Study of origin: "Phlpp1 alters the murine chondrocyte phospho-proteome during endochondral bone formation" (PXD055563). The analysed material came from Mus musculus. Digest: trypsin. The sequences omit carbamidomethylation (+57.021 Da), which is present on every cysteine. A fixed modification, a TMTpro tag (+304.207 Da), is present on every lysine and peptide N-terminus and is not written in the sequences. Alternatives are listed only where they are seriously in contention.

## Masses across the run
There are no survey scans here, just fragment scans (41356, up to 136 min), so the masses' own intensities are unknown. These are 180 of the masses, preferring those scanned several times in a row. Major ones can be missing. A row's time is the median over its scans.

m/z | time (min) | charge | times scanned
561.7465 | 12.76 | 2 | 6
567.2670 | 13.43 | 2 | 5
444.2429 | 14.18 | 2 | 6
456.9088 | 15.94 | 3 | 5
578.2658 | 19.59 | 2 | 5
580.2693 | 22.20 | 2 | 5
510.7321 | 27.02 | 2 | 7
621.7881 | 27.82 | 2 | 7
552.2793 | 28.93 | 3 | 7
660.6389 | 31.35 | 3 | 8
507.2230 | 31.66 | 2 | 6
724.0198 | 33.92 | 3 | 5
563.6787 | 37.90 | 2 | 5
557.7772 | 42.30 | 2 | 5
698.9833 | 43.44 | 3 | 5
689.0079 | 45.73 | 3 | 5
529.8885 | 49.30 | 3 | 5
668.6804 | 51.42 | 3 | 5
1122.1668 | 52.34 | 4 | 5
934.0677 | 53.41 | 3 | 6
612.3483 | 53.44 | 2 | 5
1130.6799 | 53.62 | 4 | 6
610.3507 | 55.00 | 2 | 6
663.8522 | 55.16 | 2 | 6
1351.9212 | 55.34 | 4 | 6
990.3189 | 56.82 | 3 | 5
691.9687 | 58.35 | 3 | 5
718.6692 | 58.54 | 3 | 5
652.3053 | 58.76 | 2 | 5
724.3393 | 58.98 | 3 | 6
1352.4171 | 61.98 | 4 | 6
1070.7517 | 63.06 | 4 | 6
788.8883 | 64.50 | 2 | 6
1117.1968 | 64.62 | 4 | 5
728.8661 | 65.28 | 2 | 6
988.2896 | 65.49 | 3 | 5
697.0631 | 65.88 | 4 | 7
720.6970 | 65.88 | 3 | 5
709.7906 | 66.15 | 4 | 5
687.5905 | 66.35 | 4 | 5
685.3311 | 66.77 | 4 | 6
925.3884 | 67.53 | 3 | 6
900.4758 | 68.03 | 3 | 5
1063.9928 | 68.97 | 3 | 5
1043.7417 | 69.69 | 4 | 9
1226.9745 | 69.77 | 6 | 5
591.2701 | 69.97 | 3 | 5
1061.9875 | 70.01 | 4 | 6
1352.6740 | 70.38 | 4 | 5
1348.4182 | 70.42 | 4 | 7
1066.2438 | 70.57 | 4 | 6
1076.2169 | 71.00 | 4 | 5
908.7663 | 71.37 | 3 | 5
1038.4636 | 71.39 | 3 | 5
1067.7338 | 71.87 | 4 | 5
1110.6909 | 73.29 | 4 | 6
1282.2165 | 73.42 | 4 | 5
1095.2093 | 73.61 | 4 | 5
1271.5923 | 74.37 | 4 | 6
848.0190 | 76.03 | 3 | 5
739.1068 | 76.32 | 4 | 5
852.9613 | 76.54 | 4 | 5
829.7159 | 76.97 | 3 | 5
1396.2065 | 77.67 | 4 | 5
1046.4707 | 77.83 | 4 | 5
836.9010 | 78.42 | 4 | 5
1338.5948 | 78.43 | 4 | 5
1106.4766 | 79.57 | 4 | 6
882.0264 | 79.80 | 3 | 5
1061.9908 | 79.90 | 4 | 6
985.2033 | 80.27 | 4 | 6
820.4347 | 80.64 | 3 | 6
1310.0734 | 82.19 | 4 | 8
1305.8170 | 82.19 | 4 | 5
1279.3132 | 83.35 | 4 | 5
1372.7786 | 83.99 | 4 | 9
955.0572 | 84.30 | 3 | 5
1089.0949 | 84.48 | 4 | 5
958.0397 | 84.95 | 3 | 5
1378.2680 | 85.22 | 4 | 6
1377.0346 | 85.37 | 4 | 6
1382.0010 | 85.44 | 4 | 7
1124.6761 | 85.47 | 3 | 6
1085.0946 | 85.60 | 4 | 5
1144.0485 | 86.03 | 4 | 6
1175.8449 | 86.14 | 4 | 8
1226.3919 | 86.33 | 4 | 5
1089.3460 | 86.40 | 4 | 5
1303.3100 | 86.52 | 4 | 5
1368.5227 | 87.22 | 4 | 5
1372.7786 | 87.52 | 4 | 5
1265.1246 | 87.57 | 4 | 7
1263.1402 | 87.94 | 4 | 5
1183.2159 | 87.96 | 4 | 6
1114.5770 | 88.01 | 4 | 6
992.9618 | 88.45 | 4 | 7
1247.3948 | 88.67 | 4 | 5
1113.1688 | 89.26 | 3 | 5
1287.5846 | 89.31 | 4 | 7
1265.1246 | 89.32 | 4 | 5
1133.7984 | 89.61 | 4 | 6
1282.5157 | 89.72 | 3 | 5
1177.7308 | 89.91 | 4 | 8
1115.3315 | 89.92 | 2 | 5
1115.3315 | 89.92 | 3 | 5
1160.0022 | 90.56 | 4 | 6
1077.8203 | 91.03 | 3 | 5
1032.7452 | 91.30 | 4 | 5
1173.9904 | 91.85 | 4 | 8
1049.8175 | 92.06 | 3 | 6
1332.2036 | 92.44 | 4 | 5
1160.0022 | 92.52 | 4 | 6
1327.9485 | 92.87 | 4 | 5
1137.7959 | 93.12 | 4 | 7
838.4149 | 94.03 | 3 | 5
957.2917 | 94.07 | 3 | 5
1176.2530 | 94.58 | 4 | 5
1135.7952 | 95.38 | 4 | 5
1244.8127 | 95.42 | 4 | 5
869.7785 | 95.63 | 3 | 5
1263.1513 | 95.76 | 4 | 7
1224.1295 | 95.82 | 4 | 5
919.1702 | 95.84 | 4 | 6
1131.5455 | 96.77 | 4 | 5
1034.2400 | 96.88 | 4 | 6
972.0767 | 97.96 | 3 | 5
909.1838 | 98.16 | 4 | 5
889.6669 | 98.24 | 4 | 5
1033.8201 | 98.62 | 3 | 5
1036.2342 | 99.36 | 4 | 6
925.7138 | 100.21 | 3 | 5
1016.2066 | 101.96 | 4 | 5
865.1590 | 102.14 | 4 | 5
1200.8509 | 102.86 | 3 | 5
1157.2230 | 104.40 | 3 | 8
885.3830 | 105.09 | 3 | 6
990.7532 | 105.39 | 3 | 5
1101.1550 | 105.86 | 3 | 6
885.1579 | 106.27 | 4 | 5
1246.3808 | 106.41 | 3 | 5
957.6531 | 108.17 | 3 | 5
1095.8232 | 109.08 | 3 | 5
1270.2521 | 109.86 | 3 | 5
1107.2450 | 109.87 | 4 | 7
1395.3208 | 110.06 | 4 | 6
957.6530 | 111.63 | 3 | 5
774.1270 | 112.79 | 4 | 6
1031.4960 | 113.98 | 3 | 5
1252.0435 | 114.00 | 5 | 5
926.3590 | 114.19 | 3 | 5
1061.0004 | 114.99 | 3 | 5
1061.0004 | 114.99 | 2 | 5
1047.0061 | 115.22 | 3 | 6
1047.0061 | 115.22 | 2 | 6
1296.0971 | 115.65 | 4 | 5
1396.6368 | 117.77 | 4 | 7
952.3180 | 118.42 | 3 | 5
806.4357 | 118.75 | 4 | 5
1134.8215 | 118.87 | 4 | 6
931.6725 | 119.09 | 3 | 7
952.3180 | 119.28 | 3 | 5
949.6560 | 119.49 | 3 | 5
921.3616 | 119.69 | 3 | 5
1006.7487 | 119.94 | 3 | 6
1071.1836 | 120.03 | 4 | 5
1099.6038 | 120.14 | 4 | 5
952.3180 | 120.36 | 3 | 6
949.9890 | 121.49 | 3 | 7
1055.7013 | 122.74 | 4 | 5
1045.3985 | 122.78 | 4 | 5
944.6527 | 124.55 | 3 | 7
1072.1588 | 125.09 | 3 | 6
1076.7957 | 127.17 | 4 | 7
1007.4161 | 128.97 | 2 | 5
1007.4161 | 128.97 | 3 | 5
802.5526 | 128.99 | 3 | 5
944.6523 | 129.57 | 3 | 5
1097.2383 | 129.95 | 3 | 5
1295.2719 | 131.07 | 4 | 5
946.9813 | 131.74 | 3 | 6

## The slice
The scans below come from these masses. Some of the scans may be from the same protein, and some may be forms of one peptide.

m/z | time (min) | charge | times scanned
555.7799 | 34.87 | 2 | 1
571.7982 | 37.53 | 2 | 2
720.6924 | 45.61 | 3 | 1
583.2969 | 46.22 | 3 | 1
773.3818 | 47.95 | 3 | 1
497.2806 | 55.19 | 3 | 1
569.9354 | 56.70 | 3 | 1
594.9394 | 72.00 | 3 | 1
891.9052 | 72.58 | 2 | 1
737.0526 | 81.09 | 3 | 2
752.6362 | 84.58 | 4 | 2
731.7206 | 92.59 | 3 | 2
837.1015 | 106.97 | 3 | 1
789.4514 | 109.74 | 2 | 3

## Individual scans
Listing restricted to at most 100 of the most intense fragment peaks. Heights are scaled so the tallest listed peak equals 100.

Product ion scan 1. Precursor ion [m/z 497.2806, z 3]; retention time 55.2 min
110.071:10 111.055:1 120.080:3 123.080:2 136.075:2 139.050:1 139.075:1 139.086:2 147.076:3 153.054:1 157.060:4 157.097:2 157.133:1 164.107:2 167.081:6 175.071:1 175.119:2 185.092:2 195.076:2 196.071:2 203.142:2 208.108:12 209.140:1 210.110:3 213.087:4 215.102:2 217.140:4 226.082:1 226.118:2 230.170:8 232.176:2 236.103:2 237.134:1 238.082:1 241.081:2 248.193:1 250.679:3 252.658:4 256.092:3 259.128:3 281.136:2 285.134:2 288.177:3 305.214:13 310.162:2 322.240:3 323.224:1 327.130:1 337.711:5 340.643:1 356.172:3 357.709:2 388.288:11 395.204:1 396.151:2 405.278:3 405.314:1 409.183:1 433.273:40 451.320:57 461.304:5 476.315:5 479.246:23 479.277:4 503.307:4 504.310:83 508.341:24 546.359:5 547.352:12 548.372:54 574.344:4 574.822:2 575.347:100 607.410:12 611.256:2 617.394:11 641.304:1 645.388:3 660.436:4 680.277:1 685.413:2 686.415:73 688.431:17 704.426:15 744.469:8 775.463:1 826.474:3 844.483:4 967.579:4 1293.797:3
Candidates:
1. QAALSS[+79.9663]PK (prob. 98%)
From: Protein SPT2 homolog (Spty2d1, Q68FG3)
Fragment assignments:
305.214 → whole tag
405.278 → a1
433.273 → b1
451.320 → y1
476.315 → a2
504.310 → b2
547.352 → a3
548.372 → y2
575.347 → b3
617.394 → y3-H3PO4
660.436 → a4
688.431 → b4
704.426 → y4-H3PO4
775.463 → b5
844.483 → b6-H3PO4

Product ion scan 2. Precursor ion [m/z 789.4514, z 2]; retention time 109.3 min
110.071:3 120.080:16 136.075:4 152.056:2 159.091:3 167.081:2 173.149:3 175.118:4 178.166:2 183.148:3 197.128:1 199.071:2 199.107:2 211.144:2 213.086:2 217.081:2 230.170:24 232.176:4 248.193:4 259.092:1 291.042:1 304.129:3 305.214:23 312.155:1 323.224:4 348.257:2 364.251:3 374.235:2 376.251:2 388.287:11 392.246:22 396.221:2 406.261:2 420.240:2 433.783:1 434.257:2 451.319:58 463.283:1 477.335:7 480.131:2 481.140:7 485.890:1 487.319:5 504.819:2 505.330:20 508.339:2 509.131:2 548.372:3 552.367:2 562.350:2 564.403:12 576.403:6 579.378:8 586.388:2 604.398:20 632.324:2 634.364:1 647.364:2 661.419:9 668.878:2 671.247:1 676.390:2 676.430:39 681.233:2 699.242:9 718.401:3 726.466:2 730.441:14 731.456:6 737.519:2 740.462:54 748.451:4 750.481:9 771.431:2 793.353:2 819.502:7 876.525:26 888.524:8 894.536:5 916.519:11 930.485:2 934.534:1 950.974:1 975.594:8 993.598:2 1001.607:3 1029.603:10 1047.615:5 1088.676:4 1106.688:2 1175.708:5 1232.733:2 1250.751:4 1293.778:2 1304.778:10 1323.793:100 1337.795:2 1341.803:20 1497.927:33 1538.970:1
Candidates:
1. SLVGS[+79.9663]WLK (prob. 99%)
From: Uncharacterized protein KIAA0930 homolog (Q3UE31)
Fragment assignments:
159.091 → imm. W
305.214 → whole tag
364.251 → a1
392.246 → b1
451.319 → y1
477.335 → a2
487.319 → b2-H2O
505.330 → b2
564.403 → y2
576.403 → a3
586.388 → b3-H2O
604.398 → b3
661.419 → b4
730.441 → b5-H3PO4
740.462 → precursor-H3PO4(2+)
750.481 → y3
819.502 → y4-H3PO4
876.525 → y5-H3PO4
916.519 → b6-H3PO4
975.594 → y6-H3PO4
1029.603 → b7-H3PO4
1088.676 → y7-H3PO4

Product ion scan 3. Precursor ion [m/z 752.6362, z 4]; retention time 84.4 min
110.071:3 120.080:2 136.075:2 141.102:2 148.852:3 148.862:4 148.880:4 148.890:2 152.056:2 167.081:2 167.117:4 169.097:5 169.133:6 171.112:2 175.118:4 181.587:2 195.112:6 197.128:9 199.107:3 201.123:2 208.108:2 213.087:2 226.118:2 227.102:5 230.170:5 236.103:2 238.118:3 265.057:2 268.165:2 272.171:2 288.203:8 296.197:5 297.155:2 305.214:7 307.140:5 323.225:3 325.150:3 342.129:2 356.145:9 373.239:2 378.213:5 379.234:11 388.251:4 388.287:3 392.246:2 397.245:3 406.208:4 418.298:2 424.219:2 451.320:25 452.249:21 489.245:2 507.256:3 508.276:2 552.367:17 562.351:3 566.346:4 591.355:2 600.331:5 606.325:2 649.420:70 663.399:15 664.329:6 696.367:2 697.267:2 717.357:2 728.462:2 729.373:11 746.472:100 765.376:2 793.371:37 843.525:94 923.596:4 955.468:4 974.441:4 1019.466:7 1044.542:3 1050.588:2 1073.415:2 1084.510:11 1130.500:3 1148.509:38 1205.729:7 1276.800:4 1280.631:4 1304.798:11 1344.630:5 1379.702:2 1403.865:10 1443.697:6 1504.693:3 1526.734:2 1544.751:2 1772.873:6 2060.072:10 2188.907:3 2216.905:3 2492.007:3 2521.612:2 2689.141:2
Candidates:
1. M[+15.9949]PDEPEEPVVTVSS[+79.9663]PAVPPPTK (prob. 75%)
2. M[+15.9949]PDEPEEPVVTVS[+79.9663]SPAVPPPTK (prob. 20%)
The fragments leave the site open.
From: Bromodomain-containing protein 4 (Brd4, Q9ESU6)
Fragment assignments under the best match:
141.102 → internal-PA-CO
167.117 → internal-PP-CO
169.097 → internal-PA
169.133 → internal-PV-CO
171.112 → internal-AV
195.112 → internal-PP
197.128 → internal-PV
199.107 → internal-PT
201.123 → internal-VT
213.087 → internal-PD
227.102 → internal-EP
265.057 → internal-S[+79.9663]P
268.165 → internal-PAV
296.197 → internal-PVV
305.214 → whole tag
342.129 → internal-PDE
356.145 → internal-EPE
397.245 → internal-PVVT
451.320 → y1
452.249 → b1
552.367 → y2
600.331 → b3-CH4SO
649.420 → y3
664.329 → b3
697.267 → internal-PDEPEE
728.462 → y4-H2O
729.373 → b4-CH4SO
746.472 → y4
765.376 → a4
793.371 → b4
843.525 → y5
955.468 → b6-CH4SO
1019.466 → b6
1084.510 → b7-CH4SO
1130.500 → b7-H2O
1148.509 → b7
1280.631 → b9-CH4SO
1344.630 → b9
1379.702 → b10-CH4SO
1443.697 → b10
1526.734 → b11-H2O
1544.751 → b11

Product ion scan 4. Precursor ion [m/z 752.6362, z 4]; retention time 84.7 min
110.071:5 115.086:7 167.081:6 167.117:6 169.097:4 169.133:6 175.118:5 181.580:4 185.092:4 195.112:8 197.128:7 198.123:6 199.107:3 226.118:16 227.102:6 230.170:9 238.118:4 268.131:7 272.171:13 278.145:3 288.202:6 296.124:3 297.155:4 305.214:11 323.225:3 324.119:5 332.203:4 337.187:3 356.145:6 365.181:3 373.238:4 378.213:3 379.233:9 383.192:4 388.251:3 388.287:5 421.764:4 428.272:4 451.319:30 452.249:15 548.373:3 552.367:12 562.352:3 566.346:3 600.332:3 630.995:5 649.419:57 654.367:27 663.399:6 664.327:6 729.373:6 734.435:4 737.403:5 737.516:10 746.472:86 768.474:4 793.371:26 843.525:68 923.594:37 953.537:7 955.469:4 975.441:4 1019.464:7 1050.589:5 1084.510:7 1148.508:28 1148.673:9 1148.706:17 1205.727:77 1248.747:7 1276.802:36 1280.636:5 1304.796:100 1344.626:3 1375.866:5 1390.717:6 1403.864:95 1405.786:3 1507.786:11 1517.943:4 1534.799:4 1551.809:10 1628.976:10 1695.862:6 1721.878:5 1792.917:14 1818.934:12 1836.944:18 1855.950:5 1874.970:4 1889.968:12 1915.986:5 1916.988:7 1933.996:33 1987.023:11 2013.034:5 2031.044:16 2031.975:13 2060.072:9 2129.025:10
Candidates:
1. M[+15.9949]PDEPEEPVVTVSS[+79.9663]PAVPPPTK (prob. 60%)
2. M[+15.9949]PDEPEEPVVTVS[+79.9663]SPAVPPPTK (prob. 20%)
3. M[+15.9949]PDEPEEPVVT[+79.9663]VSSPAVPPPTK (prob. 15%)
The fragments leave the site open.
From: Bromodomain-containing protein 4 (Brd4, Q9ESU6)
Fragment assignments under the best match:
305.214 → whole tag
356.145 → internal-EPE
451.319 → y1
452.249 → b1
552.367 → y2
600.332 → b3-CH4SO
649.419 → y3
664.327 → b3
729.373 → b4-CH4SO
746.472 → y4
793.371 → b4
843.525 → y5
955.469 → b6-CH4SO
1019.464 → b6
1084.510 → b7-CH4SO
1148.508 → b7
1280.636 → b9-CH4SO
1344.626 → b9

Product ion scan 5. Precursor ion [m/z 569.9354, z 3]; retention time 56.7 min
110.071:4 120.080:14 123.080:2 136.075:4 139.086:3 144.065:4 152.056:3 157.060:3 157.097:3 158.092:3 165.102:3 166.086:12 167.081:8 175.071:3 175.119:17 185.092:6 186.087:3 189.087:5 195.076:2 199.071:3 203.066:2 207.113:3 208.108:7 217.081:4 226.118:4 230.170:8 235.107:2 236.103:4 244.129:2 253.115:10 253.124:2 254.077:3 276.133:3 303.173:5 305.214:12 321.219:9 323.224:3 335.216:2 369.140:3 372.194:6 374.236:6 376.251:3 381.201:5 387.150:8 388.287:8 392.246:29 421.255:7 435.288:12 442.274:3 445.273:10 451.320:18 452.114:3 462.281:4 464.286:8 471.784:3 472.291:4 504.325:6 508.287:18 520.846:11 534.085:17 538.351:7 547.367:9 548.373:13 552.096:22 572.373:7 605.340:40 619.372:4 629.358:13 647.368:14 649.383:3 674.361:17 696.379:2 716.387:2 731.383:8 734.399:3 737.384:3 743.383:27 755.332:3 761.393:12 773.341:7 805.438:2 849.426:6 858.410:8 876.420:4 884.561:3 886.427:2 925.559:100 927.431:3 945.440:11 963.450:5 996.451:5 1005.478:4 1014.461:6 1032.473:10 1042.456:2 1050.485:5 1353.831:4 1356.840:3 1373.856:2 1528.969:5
Candidates:
1. SAPSSDSS[+79.9663]PSFVR (prob. 95%)
From: Sterile alpha motif domain-containing protein 14 (Samd14, Q8K070)
Fragment assignments:
120.080 → imm. F
158.092 → y1-NH3
175.119 → y1
303.173 → y5(2+)
305.214 → whole tag
381.201 → y7-H3PO4(2+)
387.150 → internal-PSSD
392.246 → b1
421.255 → y3
435.288 → a2
445.273 → b2-H2O
508.287 → y4
605.340 → y5
619.372 → a4
629.358 → b4-H2O
647.368 → b4
674.361 → y6-H3PO4
716.387 → b5-H2O
734.399 → b5
761.393 → y7-H3PO4
849.426 → b6
876.420 → y8-H3PO4
963.450 → y9-H3PO4
1005.478 → b8-H3PO4
1050.485 → y10-H3PO4

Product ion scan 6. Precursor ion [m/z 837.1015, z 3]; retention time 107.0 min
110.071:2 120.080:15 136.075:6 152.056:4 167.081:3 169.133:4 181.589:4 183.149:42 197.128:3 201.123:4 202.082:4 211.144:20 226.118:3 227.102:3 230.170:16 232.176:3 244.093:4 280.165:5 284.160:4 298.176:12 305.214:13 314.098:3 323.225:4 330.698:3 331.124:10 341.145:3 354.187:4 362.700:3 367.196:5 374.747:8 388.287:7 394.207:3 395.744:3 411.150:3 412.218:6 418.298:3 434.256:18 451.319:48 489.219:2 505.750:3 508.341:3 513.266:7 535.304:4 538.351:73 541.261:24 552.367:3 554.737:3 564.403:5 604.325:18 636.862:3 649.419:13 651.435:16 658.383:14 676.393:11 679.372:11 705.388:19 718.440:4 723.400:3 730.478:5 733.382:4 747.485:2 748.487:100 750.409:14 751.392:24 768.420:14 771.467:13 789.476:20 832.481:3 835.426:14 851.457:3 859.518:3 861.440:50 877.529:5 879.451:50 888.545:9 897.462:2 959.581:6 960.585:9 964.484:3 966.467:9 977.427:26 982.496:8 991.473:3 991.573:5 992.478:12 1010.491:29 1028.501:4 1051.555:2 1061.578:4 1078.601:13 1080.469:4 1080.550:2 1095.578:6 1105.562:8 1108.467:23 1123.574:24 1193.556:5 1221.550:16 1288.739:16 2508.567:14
Candidates:
1. ETS[+79.9663]FQMLPISNEPISK (prob. 98%)
From: Leucine-rich repeat transmembrane protein FLRT3 (Flrt3, Q8BGT1)
Fragment assignments:
120.080 → imm. F
183.149 → internal-LP-CO
201.123 → internal-IS
202.082 → internal-SN
211.144 → internal-LP
227.102 → internal-EP
244.093 → internal-NE
280.165 → internal-PIS-H2O
298.176 → internal-PIS
305.214 → whole tag
331.124 → internal-SNE
341.145 → internal-NEP
374.747 → y4(2+)
412.218 → internal-PISN
434.256 → b1
451.319 → y1
535.304 → b2
538.351 → y2
541.261 → internal-PISNE
604.325 → b3-H3PO4
651.435 → y3
730.478 → y4-H2O
748.487 → y4
751.392 → b4-H3PO4
859.518 → y5-H2O
877.529 → y5
879.451 → b5-H3PO4
977.427 → b5
991.573 → y6
1010.491 → b6-H3PO4
1061.578 → y7-NH3
1078.601 → y7
1080.469 → a6
1108.467 → b6
1123.574 → b7-H3PO4
1193.556 → a7
1221.550 → b7
1288.739 → y9

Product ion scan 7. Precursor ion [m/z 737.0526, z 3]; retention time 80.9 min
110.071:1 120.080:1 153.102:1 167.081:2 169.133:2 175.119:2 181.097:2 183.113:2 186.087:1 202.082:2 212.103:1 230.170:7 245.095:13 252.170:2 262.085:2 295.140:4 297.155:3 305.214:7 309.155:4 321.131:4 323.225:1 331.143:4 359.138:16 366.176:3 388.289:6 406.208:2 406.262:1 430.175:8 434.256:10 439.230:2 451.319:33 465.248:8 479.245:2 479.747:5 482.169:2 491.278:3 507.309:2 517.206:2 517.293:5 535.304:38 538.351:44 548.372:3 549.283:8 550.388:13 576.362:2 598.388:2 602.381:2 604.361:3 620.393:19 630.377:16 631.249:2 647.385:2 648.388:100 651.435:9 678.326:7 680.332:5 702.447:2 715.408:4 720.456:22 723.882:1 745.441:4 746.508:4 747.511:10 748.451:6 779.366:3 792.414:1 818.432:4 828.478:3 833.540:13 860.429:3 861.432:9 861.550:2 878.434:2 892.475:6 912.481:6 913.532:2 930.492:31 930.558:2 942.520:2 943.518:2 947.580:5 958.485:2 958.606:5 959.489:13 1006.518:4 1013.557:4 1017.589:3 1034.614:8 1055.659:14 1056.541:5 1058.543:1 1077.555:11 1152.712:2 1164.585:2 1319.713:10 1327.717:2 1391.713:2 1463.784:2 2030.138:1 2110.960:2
Candidates:
1. ETIPM[+15.9949]NASNLS[+79.9663]LSK (prob. 99%)
From: Tumor necrosis factor receptor superfamily member 6 (Fas, P25446)
Fragment assignments:
186.087 → internal-NA
202.082 → internal-SN
245.095 → internal-PM[+15.9949]
262.085 → internal-M[+15.9949]N
305.214 → whole tag
359.138 → internal-PM[+15.9949]N
406.262 → a1
430.175 → internal-PM[+15.9949]NA
434.256 → b1
451.319 → y1
507.309 → a2
517.206 → internal-PM[+15.9949]NAS
517.293 → b2-H2O
535.304 → b2
538.351 → y2
620.393 → a3
630.377 → b3-H2O
631.249 → internal-PM[+15.9949]NASN
648.388 → b3
651.435 → y3
720.456 → y4-H3PO4
745.441 → b4
818.432 → y4
828.478 → b5-CH4SO
833.540 → y5-H3PO4
892.475 → b5
942.520 → b6-CH4SO
947.580 → y6-H3PO4
1006.518 → b6
1013.557 → b7-CH4SO
1034.614 → y7-H3PO4
1077.555 → b7
1164.585 → b8
1327.717 → b10-CH4SO
1391.713 → b10
1463.784 → y11-H3PO4

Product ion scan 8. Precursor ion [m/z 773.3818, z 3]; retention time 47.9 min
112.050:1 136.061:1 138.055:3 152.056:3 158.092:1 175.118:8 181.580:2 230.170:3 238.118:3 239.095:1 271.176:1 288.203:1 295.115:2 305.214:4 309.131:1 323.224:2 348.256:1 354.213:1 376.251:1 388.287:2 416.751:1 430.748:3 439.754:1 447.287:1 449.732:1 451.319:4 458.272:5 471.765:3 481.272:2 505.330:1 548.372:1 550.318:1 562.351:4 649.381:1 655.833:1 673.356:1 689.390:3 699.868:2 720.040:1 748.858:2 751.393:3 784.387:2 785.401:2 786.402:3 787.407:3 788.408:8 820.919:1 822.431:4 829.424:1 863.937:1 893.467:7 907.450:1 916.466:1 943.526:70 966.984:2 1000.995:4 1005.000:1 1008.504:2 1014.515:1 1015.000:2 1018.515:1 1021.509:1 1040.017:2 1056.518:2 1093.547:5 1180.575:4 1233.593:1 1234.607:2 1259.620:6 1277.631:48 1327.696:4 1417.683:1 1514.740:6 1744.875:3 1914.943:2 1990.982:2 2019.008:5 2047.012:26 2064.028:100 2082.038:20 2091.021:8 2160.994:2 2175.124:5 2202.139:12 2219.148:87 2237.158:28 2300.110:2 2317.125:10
Candidates:
1. GTSRPGT[+79.9663]PSAEAASTSSTLR (prob. 95%)
From: General transcription factor IIF subunit 1 (Gtf2f1, Q3THK3)
Fragment assignments:
158.092 → y1-NH3
175.118 → y1
271.176 → y2-NH3
288.203 → y2
305.214 → whole tag
430.748 → b6(2+)
458.272 → y4-H2O
550.318 → b3
689.390 → b4-NH3
699.868 → b12-H3PO4(2+)
748.858 → b12(2+)
751.393 → y7
822.431 → y8
829.424 → b15-H3PO4(2+)
893.467 → y9
916.466 → b17-H3PO4(2+)
943.526 → b7-H3PO4
966.984 → b18-H3PO4(2+)
1093.547 → y11
1180.575 → y12
1259.620 → y13-H2O
1277.631 → y13
1327.696 → b11-H3PO4
1417.683 → y15-H3PO4
1514.740 → y16-H3PO4
1744.875 → b16-H3PO4

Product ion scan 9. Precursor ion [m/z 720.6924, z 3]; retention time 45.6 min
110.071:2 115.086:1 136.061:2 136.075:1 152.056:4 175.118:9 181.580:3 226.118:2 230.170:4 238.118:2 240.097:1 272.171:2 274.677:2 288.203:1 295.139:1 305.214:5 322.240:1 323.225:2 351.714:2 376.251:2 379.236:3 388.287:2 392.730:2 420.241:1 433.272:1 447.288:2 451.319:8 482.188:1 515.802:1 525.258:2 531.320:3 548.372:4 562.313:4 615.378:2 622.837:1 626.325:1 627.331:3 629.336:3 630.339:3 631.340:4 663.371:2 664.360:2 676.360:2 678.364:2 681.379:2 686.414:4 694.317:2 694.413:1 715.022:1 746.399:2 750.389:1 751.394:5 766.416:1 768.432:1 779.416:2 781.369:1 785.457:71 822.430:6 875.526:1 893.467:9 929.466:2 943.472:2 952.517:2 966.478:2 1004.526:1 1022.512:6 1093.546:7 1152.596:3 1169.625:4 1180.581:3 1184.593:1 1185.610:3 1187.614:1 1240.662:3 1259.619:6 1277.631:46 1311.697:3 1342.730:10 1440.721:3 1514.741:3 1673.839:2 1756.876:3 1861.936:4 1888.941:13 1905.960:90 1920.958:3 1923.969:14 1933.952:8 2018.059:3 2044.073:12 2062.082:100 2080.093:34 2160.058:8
Compared with scan 8, the neutral mass is about 158.07 Da lighter. Recurring here: that scan's y1, y2, y7, y8, y9, y11, y12 and y13. Moved by the same mass, divided by the ion's charge: that scan's b6(2+) to 351.714 (b4(2+) here).
Candidates:
1. SRPGT[+79.9663]PSAEAASTSSTLR (prob. 98%)
From: General transcription factor IIF subunit 1 (Gtf2f1, Q3THK3)
Fragment assignments:
175.118 → y1
274.677 → b2(2+)
288.203 → y2
305.214 → whole tag
351.714 → b4(2+)
525.258 → b7-H2O(2+)
531.320 → b2-NH3
664.360 → y6
715.022 → precursor-NH3(3+)
750.389 → b13-H3PO4(2+)
751.394 → y7
785.457 → b5-H3PO4
822.430 → y8
893.467 → y9
1022.512 → y10
1093.546 → y11
1169.625 → b9-H3PO4
1180.581 → y12
1240.662 → b10-H3PO4
1259.619 → y13-H2O
1277.631 → y13
1311.697 → b11-H3PO4
1514.741 → y16-H3PO4
1673.839 → b15-H3PO4
2160.058 → precursor

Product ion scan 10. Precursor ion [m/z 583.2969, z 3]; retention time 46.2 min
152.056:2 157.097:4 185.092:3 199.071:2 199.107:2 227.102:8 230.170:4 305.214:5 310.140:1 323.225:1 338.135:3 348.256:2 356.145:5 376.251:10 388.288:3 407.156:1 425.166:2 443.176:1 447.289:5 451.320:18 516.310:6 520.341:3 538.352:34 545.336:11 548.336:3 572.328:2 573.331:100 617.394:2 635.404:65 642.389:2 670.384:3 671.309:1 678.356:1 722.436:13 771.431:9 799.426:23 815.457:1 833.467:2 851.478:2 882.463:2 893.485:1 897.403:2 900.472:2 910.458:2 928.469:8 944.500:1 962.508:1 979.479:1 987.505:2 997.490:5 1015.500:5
Candidates:
1. AAS[+79.9663]GPEESPSK (prob. 99%)
From: Proline-rich protein 14 (Prr14, Q7TPN9)
Fragment assignments:
157.097 → internal-SP-CO
185.092 → internal-SP
199.107 → internal-PE-CO
227.102 → internal-PE
305.214 → whole tag
338.135 → internal-PEE-H2O
348.256 → a1
356.145 → internal-PEE
376.251 → b1
443.176 → internal-PEES
447.289 → b2
451.320 → y1
516.310 → b3-H3PO4
520.341 → y2-H2O
538.352 → y2
573.331 → b4-H3PO4
617.394 → y3-H2O
635.404 → y3
670.384 → b5-H3PO4
671.309 → b4
722.436 → y4
799.426 → b6-H3PO4
833.467 → y5-H2O
851.478 → y5
897.403 → b6
928.469 → b7-H3PO4
962.508 → y6-H2O
1015.500 → b8-H3PO4

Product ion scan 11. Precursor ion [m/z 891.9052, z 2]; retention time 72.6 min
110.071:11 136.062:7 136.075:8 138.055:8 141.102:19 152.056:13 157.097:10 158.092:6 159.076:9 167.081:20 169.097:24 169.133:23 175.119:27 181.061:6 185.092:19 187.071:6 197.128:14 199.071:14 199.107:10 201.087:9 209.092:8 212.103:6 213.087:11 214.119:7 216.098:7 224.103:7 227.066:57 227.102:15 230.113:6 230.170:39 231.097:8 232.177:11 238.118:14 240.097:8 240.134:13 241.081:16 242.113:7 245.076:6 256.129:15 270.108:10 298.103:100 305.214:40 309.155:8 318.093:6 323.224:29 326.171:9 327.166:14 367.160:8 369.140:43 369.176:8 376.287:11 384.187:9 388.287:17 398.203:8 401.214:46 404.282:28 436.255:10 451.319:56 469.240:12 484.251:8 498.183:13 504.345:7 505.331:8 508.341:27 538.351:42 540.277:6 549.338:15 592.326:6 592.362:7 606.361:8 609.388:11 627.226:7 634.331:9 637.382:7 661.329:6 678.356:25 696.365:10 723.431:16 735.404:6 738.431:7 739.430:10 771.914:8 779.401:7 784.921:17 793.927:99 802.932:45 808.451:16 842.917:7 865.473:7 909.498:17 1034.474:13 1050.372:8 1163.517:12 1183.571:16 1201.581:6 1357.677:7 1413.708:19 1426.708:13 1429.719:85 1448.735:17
Candidates:
1. VTSFS[+79.9663]TPPT[+79.9663]PER (prob. 85%)
2. VTSFST[+79.9663]PPT[+79.9663]PER (prob. 10%)
The fragments leave the site open.
From: Uncharacterized protein KIAA0930 homolog (Q3UE31)
Fragment assignments under the best match:
158.092 → y1-NH3
175.119 → y1
305.214 → whole tag
376.287 → a1
384.187 → y3-NH3
401.214 → y3
404.282 → b1
484.251 → y4-H3PO4
505.331 → b2
592.362 → b3
678.356 → y6-H3PO4
739.430 → b4
779.401 → y7-H3PO4
808.451 → b5-H3PO4
842.917 → precursor-H3PO4(2+)
909.498 → b6-H3PO4
1183.571 → b8-H2O
1201.581 → b8

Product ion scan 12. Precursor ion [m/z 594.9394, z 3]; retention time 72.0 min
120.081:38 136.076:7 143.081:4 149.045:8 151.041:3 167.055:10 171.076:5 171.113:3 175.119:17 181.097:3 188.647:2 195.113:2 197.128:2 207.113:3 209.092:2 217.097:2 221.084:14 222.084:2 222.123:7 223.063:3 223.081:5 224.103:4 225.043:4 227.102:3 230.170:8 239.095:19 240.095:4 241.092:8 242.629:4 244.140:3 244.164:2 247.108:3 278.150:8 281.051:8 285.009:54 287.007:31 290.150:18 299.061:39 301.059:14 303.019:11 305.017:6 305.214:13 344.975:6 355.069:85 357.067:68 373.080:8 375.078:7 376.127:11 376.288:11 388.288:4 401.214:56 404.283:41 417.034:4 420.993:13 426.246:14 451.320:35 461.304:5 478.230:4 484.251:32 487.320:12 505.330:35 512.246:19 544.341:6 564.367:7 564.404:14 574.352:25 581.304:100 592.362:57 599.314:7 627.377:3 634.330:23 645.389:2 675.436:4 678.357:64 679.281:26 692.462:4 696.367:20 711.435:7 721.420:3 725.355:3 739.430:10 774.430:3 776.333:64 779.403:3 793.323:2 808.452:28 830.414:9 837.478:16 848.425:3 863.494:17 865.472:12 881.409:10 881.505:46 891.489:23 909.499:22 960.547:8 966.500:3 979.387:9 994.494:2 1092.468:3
Same neutral mass as scan 11, in a different charge state. Recurring here: scan 11's b1, b2, b3, b4, y1 and y3.
Candidates:
1. VTSFS[+79.9663]TPPT[+79.9663]PER (prob. 85%)
2. VTSFST[+79.9663]PPT[+79.9663]PER (prob. 15%)
The fragments leave the site open.
From: Uncharacterized protein KIAA0930 homolog (Q3UE31)
Fragment assignments under the best match:
120.081 → imm. F
175.119 → y1
195.113 → internal-PP
209.092 → internal-PE-H2O
227.102 → internal-PE
242.629 → y4-H3PO4(2+)
305.214 → whole tag
376.127 → internal-PPT[+79.9663]
376.288 → a1
401.214 → y3
404.283 → b1
484.251 → y4-H3PO4
487.320 → b2-H2O
505.330 → b2
564.367 → a3
574.352 → b3-H2O
581.304 → y5-H3PO4
592.362 → b3
678.357 → y6-H3PO4
679.281 → y5
711.435 → a4
721.420 → b4-H2O
739.430 → b4
776.333 → y6
779.403 → y7-H3PO4
808.452 → b5-H3PO4
909.499 → b6-H3PO4

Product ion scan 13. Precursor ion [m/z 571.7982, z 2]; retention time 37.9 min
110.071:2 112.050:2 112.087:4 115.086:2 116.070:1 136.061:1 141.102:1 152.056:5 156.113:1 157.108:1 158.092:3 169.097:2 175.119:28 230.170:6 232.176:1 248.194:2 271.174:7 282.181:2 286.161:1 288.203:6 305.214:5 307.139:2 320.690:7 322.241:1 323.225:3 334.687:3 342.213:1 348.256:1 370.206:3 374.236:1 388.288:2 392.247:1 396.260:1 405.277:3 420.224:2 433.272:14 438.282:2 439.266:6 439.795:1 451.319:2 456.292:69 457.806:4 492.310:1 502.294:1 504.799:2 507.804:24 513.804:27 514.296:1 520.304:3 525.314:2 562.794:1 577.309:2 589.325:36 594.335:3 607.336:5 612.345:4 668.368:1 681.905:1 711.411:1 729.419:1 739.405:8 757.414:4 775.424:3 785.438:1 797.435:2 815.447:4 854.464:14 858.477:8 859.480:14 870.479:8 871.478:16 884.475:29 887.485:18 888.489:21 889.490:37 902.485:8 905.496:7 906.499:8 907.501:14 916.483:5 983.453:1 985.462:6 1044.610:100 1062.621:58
Candidates:
1. QSS[+79.9663]PALR (prob. 99%)
From: Proline-rich protein 14 (Prr14, Q7TPN9)
Fragment assignments:
112.087 → imm. R-NH3
157.108 → y1-H2O
158.092 → y1-NH3
175.119 → y1
271.174 → y2-NH3
282.181 → internal-PAL
288.203 → y2
305.214 → whole tag
342.213 → y3-NH3
405.277 → a1
433.272 → b1
438.282 → y4-H2O
439.266 → y4-NH3
456.292 → y4
492.310 → a2
502.294 → b2-H2O
520.304 → b2
525.314 → y5-H3PO4
562.794 → precursor-H2O(2+)
589.325 → b3-H3PO4
612.345 → y6-H3PO4
757.414 → b5-H3PO4

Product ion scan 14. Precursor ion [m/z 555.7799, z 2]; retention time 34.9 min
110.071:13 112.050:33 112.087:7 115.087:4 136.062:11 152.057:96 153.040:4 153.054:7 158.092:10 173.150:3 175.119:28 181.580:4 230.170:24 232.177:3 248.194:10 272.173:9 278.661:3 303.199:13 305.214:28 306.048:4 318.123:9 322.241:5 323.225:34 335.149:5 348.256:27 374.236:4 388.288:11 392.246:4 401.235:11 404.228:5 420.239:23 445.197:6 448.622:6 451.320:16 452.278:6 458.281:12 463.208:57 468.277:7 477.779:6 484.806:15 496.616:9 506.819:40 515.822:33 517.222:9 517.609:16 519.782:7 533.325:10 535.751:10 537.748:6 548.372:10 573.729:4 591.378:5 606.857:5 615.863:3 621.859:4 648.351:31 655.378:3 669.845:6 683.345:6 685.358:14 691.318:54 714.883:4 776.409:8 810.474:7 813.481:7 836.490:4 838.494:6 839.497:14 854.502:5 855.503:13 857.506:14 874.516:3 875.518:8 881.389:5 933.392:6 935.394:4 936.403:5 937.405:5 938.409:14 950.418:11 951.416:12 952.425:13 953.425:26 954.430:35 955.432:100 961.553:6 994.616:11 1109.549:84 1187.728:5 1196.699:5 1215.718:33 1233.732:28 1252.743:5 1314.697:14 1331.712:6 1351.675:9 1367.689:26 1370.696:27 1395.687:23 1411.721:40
Candidates:
1. DDIGACR (prob. 80%)
2. DIDGACR (prob. 5%)
The peaks leave doubt about the order of one residue pair.
From: C-type lectin domain family 4 member G (Clec4g, Q8BNX1), if the peptide is right
Fragment assignments under the best match:
112.087 → imm. R-NH3
158.092 → y1-NH3
175.119 → y1
305.214 → whole tag
318.123 → y2-NH3
335.149 → y2
392.246 → a1
420.239 → b1
445.197 → y4-H2O
463.208 → y4
648.351 → b3
691.318 → y6
776.409 → b5

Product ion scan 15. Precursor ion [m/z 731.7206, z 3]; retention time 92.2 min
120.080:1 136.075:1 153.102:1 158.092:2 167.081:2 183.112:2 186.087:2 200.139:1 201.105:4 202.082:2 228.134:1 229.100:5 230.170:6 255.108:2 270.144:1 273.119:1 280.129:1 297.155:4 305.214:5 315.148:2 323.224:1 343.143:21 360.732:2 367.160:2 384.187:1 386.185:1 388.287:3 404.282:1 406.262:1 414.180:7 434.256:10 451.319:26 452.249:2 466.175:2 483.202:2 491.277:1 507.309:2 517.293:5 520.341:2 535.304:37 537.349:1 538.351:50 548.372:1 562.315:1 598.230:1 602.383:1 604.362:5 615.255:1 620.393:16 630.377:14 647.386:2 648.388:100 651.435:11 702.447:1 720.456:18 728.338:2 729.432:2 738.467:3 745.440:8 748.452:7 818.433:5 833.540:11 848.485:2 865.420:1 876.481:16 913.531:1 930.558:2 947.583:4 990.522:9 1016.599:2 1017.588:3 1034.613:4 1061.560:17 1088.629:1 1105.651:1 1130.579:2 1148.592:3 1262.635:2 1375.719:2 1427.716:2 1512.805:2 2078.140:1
Compared with scan 7, the neutral mass is about 16.00 Da lighter. The peaks in common include that scan's b1, b2, b3, b4, y1, y2, y3 and y4. Moved by the same mass: that scan's b5 to 876.481, b6 to 990.522, b7 to 1061.560, b8 to 1148.592, b10 to 1375.719.
Candidates:
1. ETIPMNASNLS[+79.9663]LSK (prob. 99%)
From: Tumor necrosis factor receptor superfamily member 6 (Fas, P25446)
Fragment assignments:
158.092 → internal-NA-CO
186.087 → internal-NA
200.139 → internal-NL-CO
201.105 → internal-PM-CO
202.082 → internal-SN
228.134 → internal-NL
229.100 → internal-PM
255.108 → internal-NAS-H2O
273.119 → internal-NAS
305.214 → whole tag
343.143 → internal-PMN
360.732 → y4-H3PO4(2+)
406.262 → a1
414.180 → internal-PMNA
434.256 → b1
451.319 → y1
507.309 → a2
517.293 → b2-H2O
520.341 → y2-H2O
535.304 → b2
538.351 → y2
615.255 → internal-PMNASN
620.393 → a3
630.377 → b3-H2O
648.388 → b3
651.435 → y3
720.456 → y4-H3PO4
745.440 → b4
818.433 → y4
833.540 → y5-H3PO4
848.485 → a5
876.481 → b5
947.583 → y6-H3PO4
990.522 → b6
1034.613 → y7-H3PO4
1061.560 → b7
1105.651 → y8-H3PO4
1130.579 → b8-H2O
1148.592 → b8
1262.635 → b9
1375.719 → b10

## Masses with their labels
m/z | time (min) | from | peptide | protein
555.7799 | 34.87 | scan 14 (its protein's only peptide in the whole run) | DDIGACR (uncertain) | Clec4g, if the peptide is right (rests on one peptide)
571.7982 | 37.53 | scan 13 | QSS[+79.9663]PALR | Prr14
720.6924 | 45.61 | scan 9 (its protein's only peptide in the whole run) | SRPGT[+79.9663]PSAEAASTSSTLR | Gtf2f1 (rests on one peptide)
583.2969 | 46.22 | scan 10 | AAS[+79.9663]GPEESPSK | Prr14
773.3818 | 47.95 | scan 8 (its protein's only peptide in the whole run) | GTSRPGT[+79.9663]PSAEAASTSSTLR | Gtf2f1 (rests on one peptide)
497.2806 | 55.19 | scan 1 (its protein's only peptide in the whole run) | QAALSS[+79.9663]PK | Spty2d1 (rests on one peptide)
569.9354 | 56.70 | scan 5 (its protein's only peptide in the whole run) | SAPSSDSS[+79.9663]PSFVR | Samd14 (rests on one peptide)
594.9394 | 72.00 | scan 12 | VTSFS[+79.9663]TPPT[+79.9663]PER (site uncertain) | Uncharacterized protein KIAA0930 homolog (Q3UE31)
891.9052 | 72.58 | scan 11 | VTSFS[+79.9663]TPPT[+79.9663]PER (site uncertain) | Uncharacterized protein KIAA0930 homolog (Q3UE31)
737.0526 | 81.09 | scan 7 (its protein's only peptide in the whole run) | ETIPM[+15.9949]NASNLS[+79.9663]LSK | Fas (rests on one peptide)
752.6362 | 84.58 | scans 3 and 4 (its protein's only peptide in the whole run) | M[+15.9949]PDEPEEPVVTVSS[+79.9663]PAVPPPTK (site uncertain) | Brd4 (rests on one peptide)
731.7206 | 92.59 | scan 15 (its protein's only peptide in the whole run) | ETIPMNASNLS[+79.9663]LSK | Fas (rests on one peptide)
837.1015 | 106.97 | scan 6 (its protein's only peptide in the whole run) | ETS[+79.9663]FQMLPISNEPISK | Flrt3 (rests on one peptide)
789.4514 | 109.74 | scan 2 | SLVGS[+79.9663]WLK | Uncharacterized protein KIAA0930 homolog (Q3UE31)

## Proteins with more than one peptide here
- Scans 2, 11 and 12: 2 peptides of Uncharacterized protein KIAA0930 homolog (Q3UE31). These scans cover residues 285-296 and 358-365 of its 404 residues.
- Scans 8 and 9: 2 peptides of General transcription factor IIF subunit 1 (Gtf2f1, Q3THK3). These scans cover residues 383-402 of its 508 residues.
- Scans 10 and 13: 2 peptides of Proline-rich protein 14 (Prr14, Q7TPN9). These scans cover residues 122-128 and 133-143 of its 612 residues.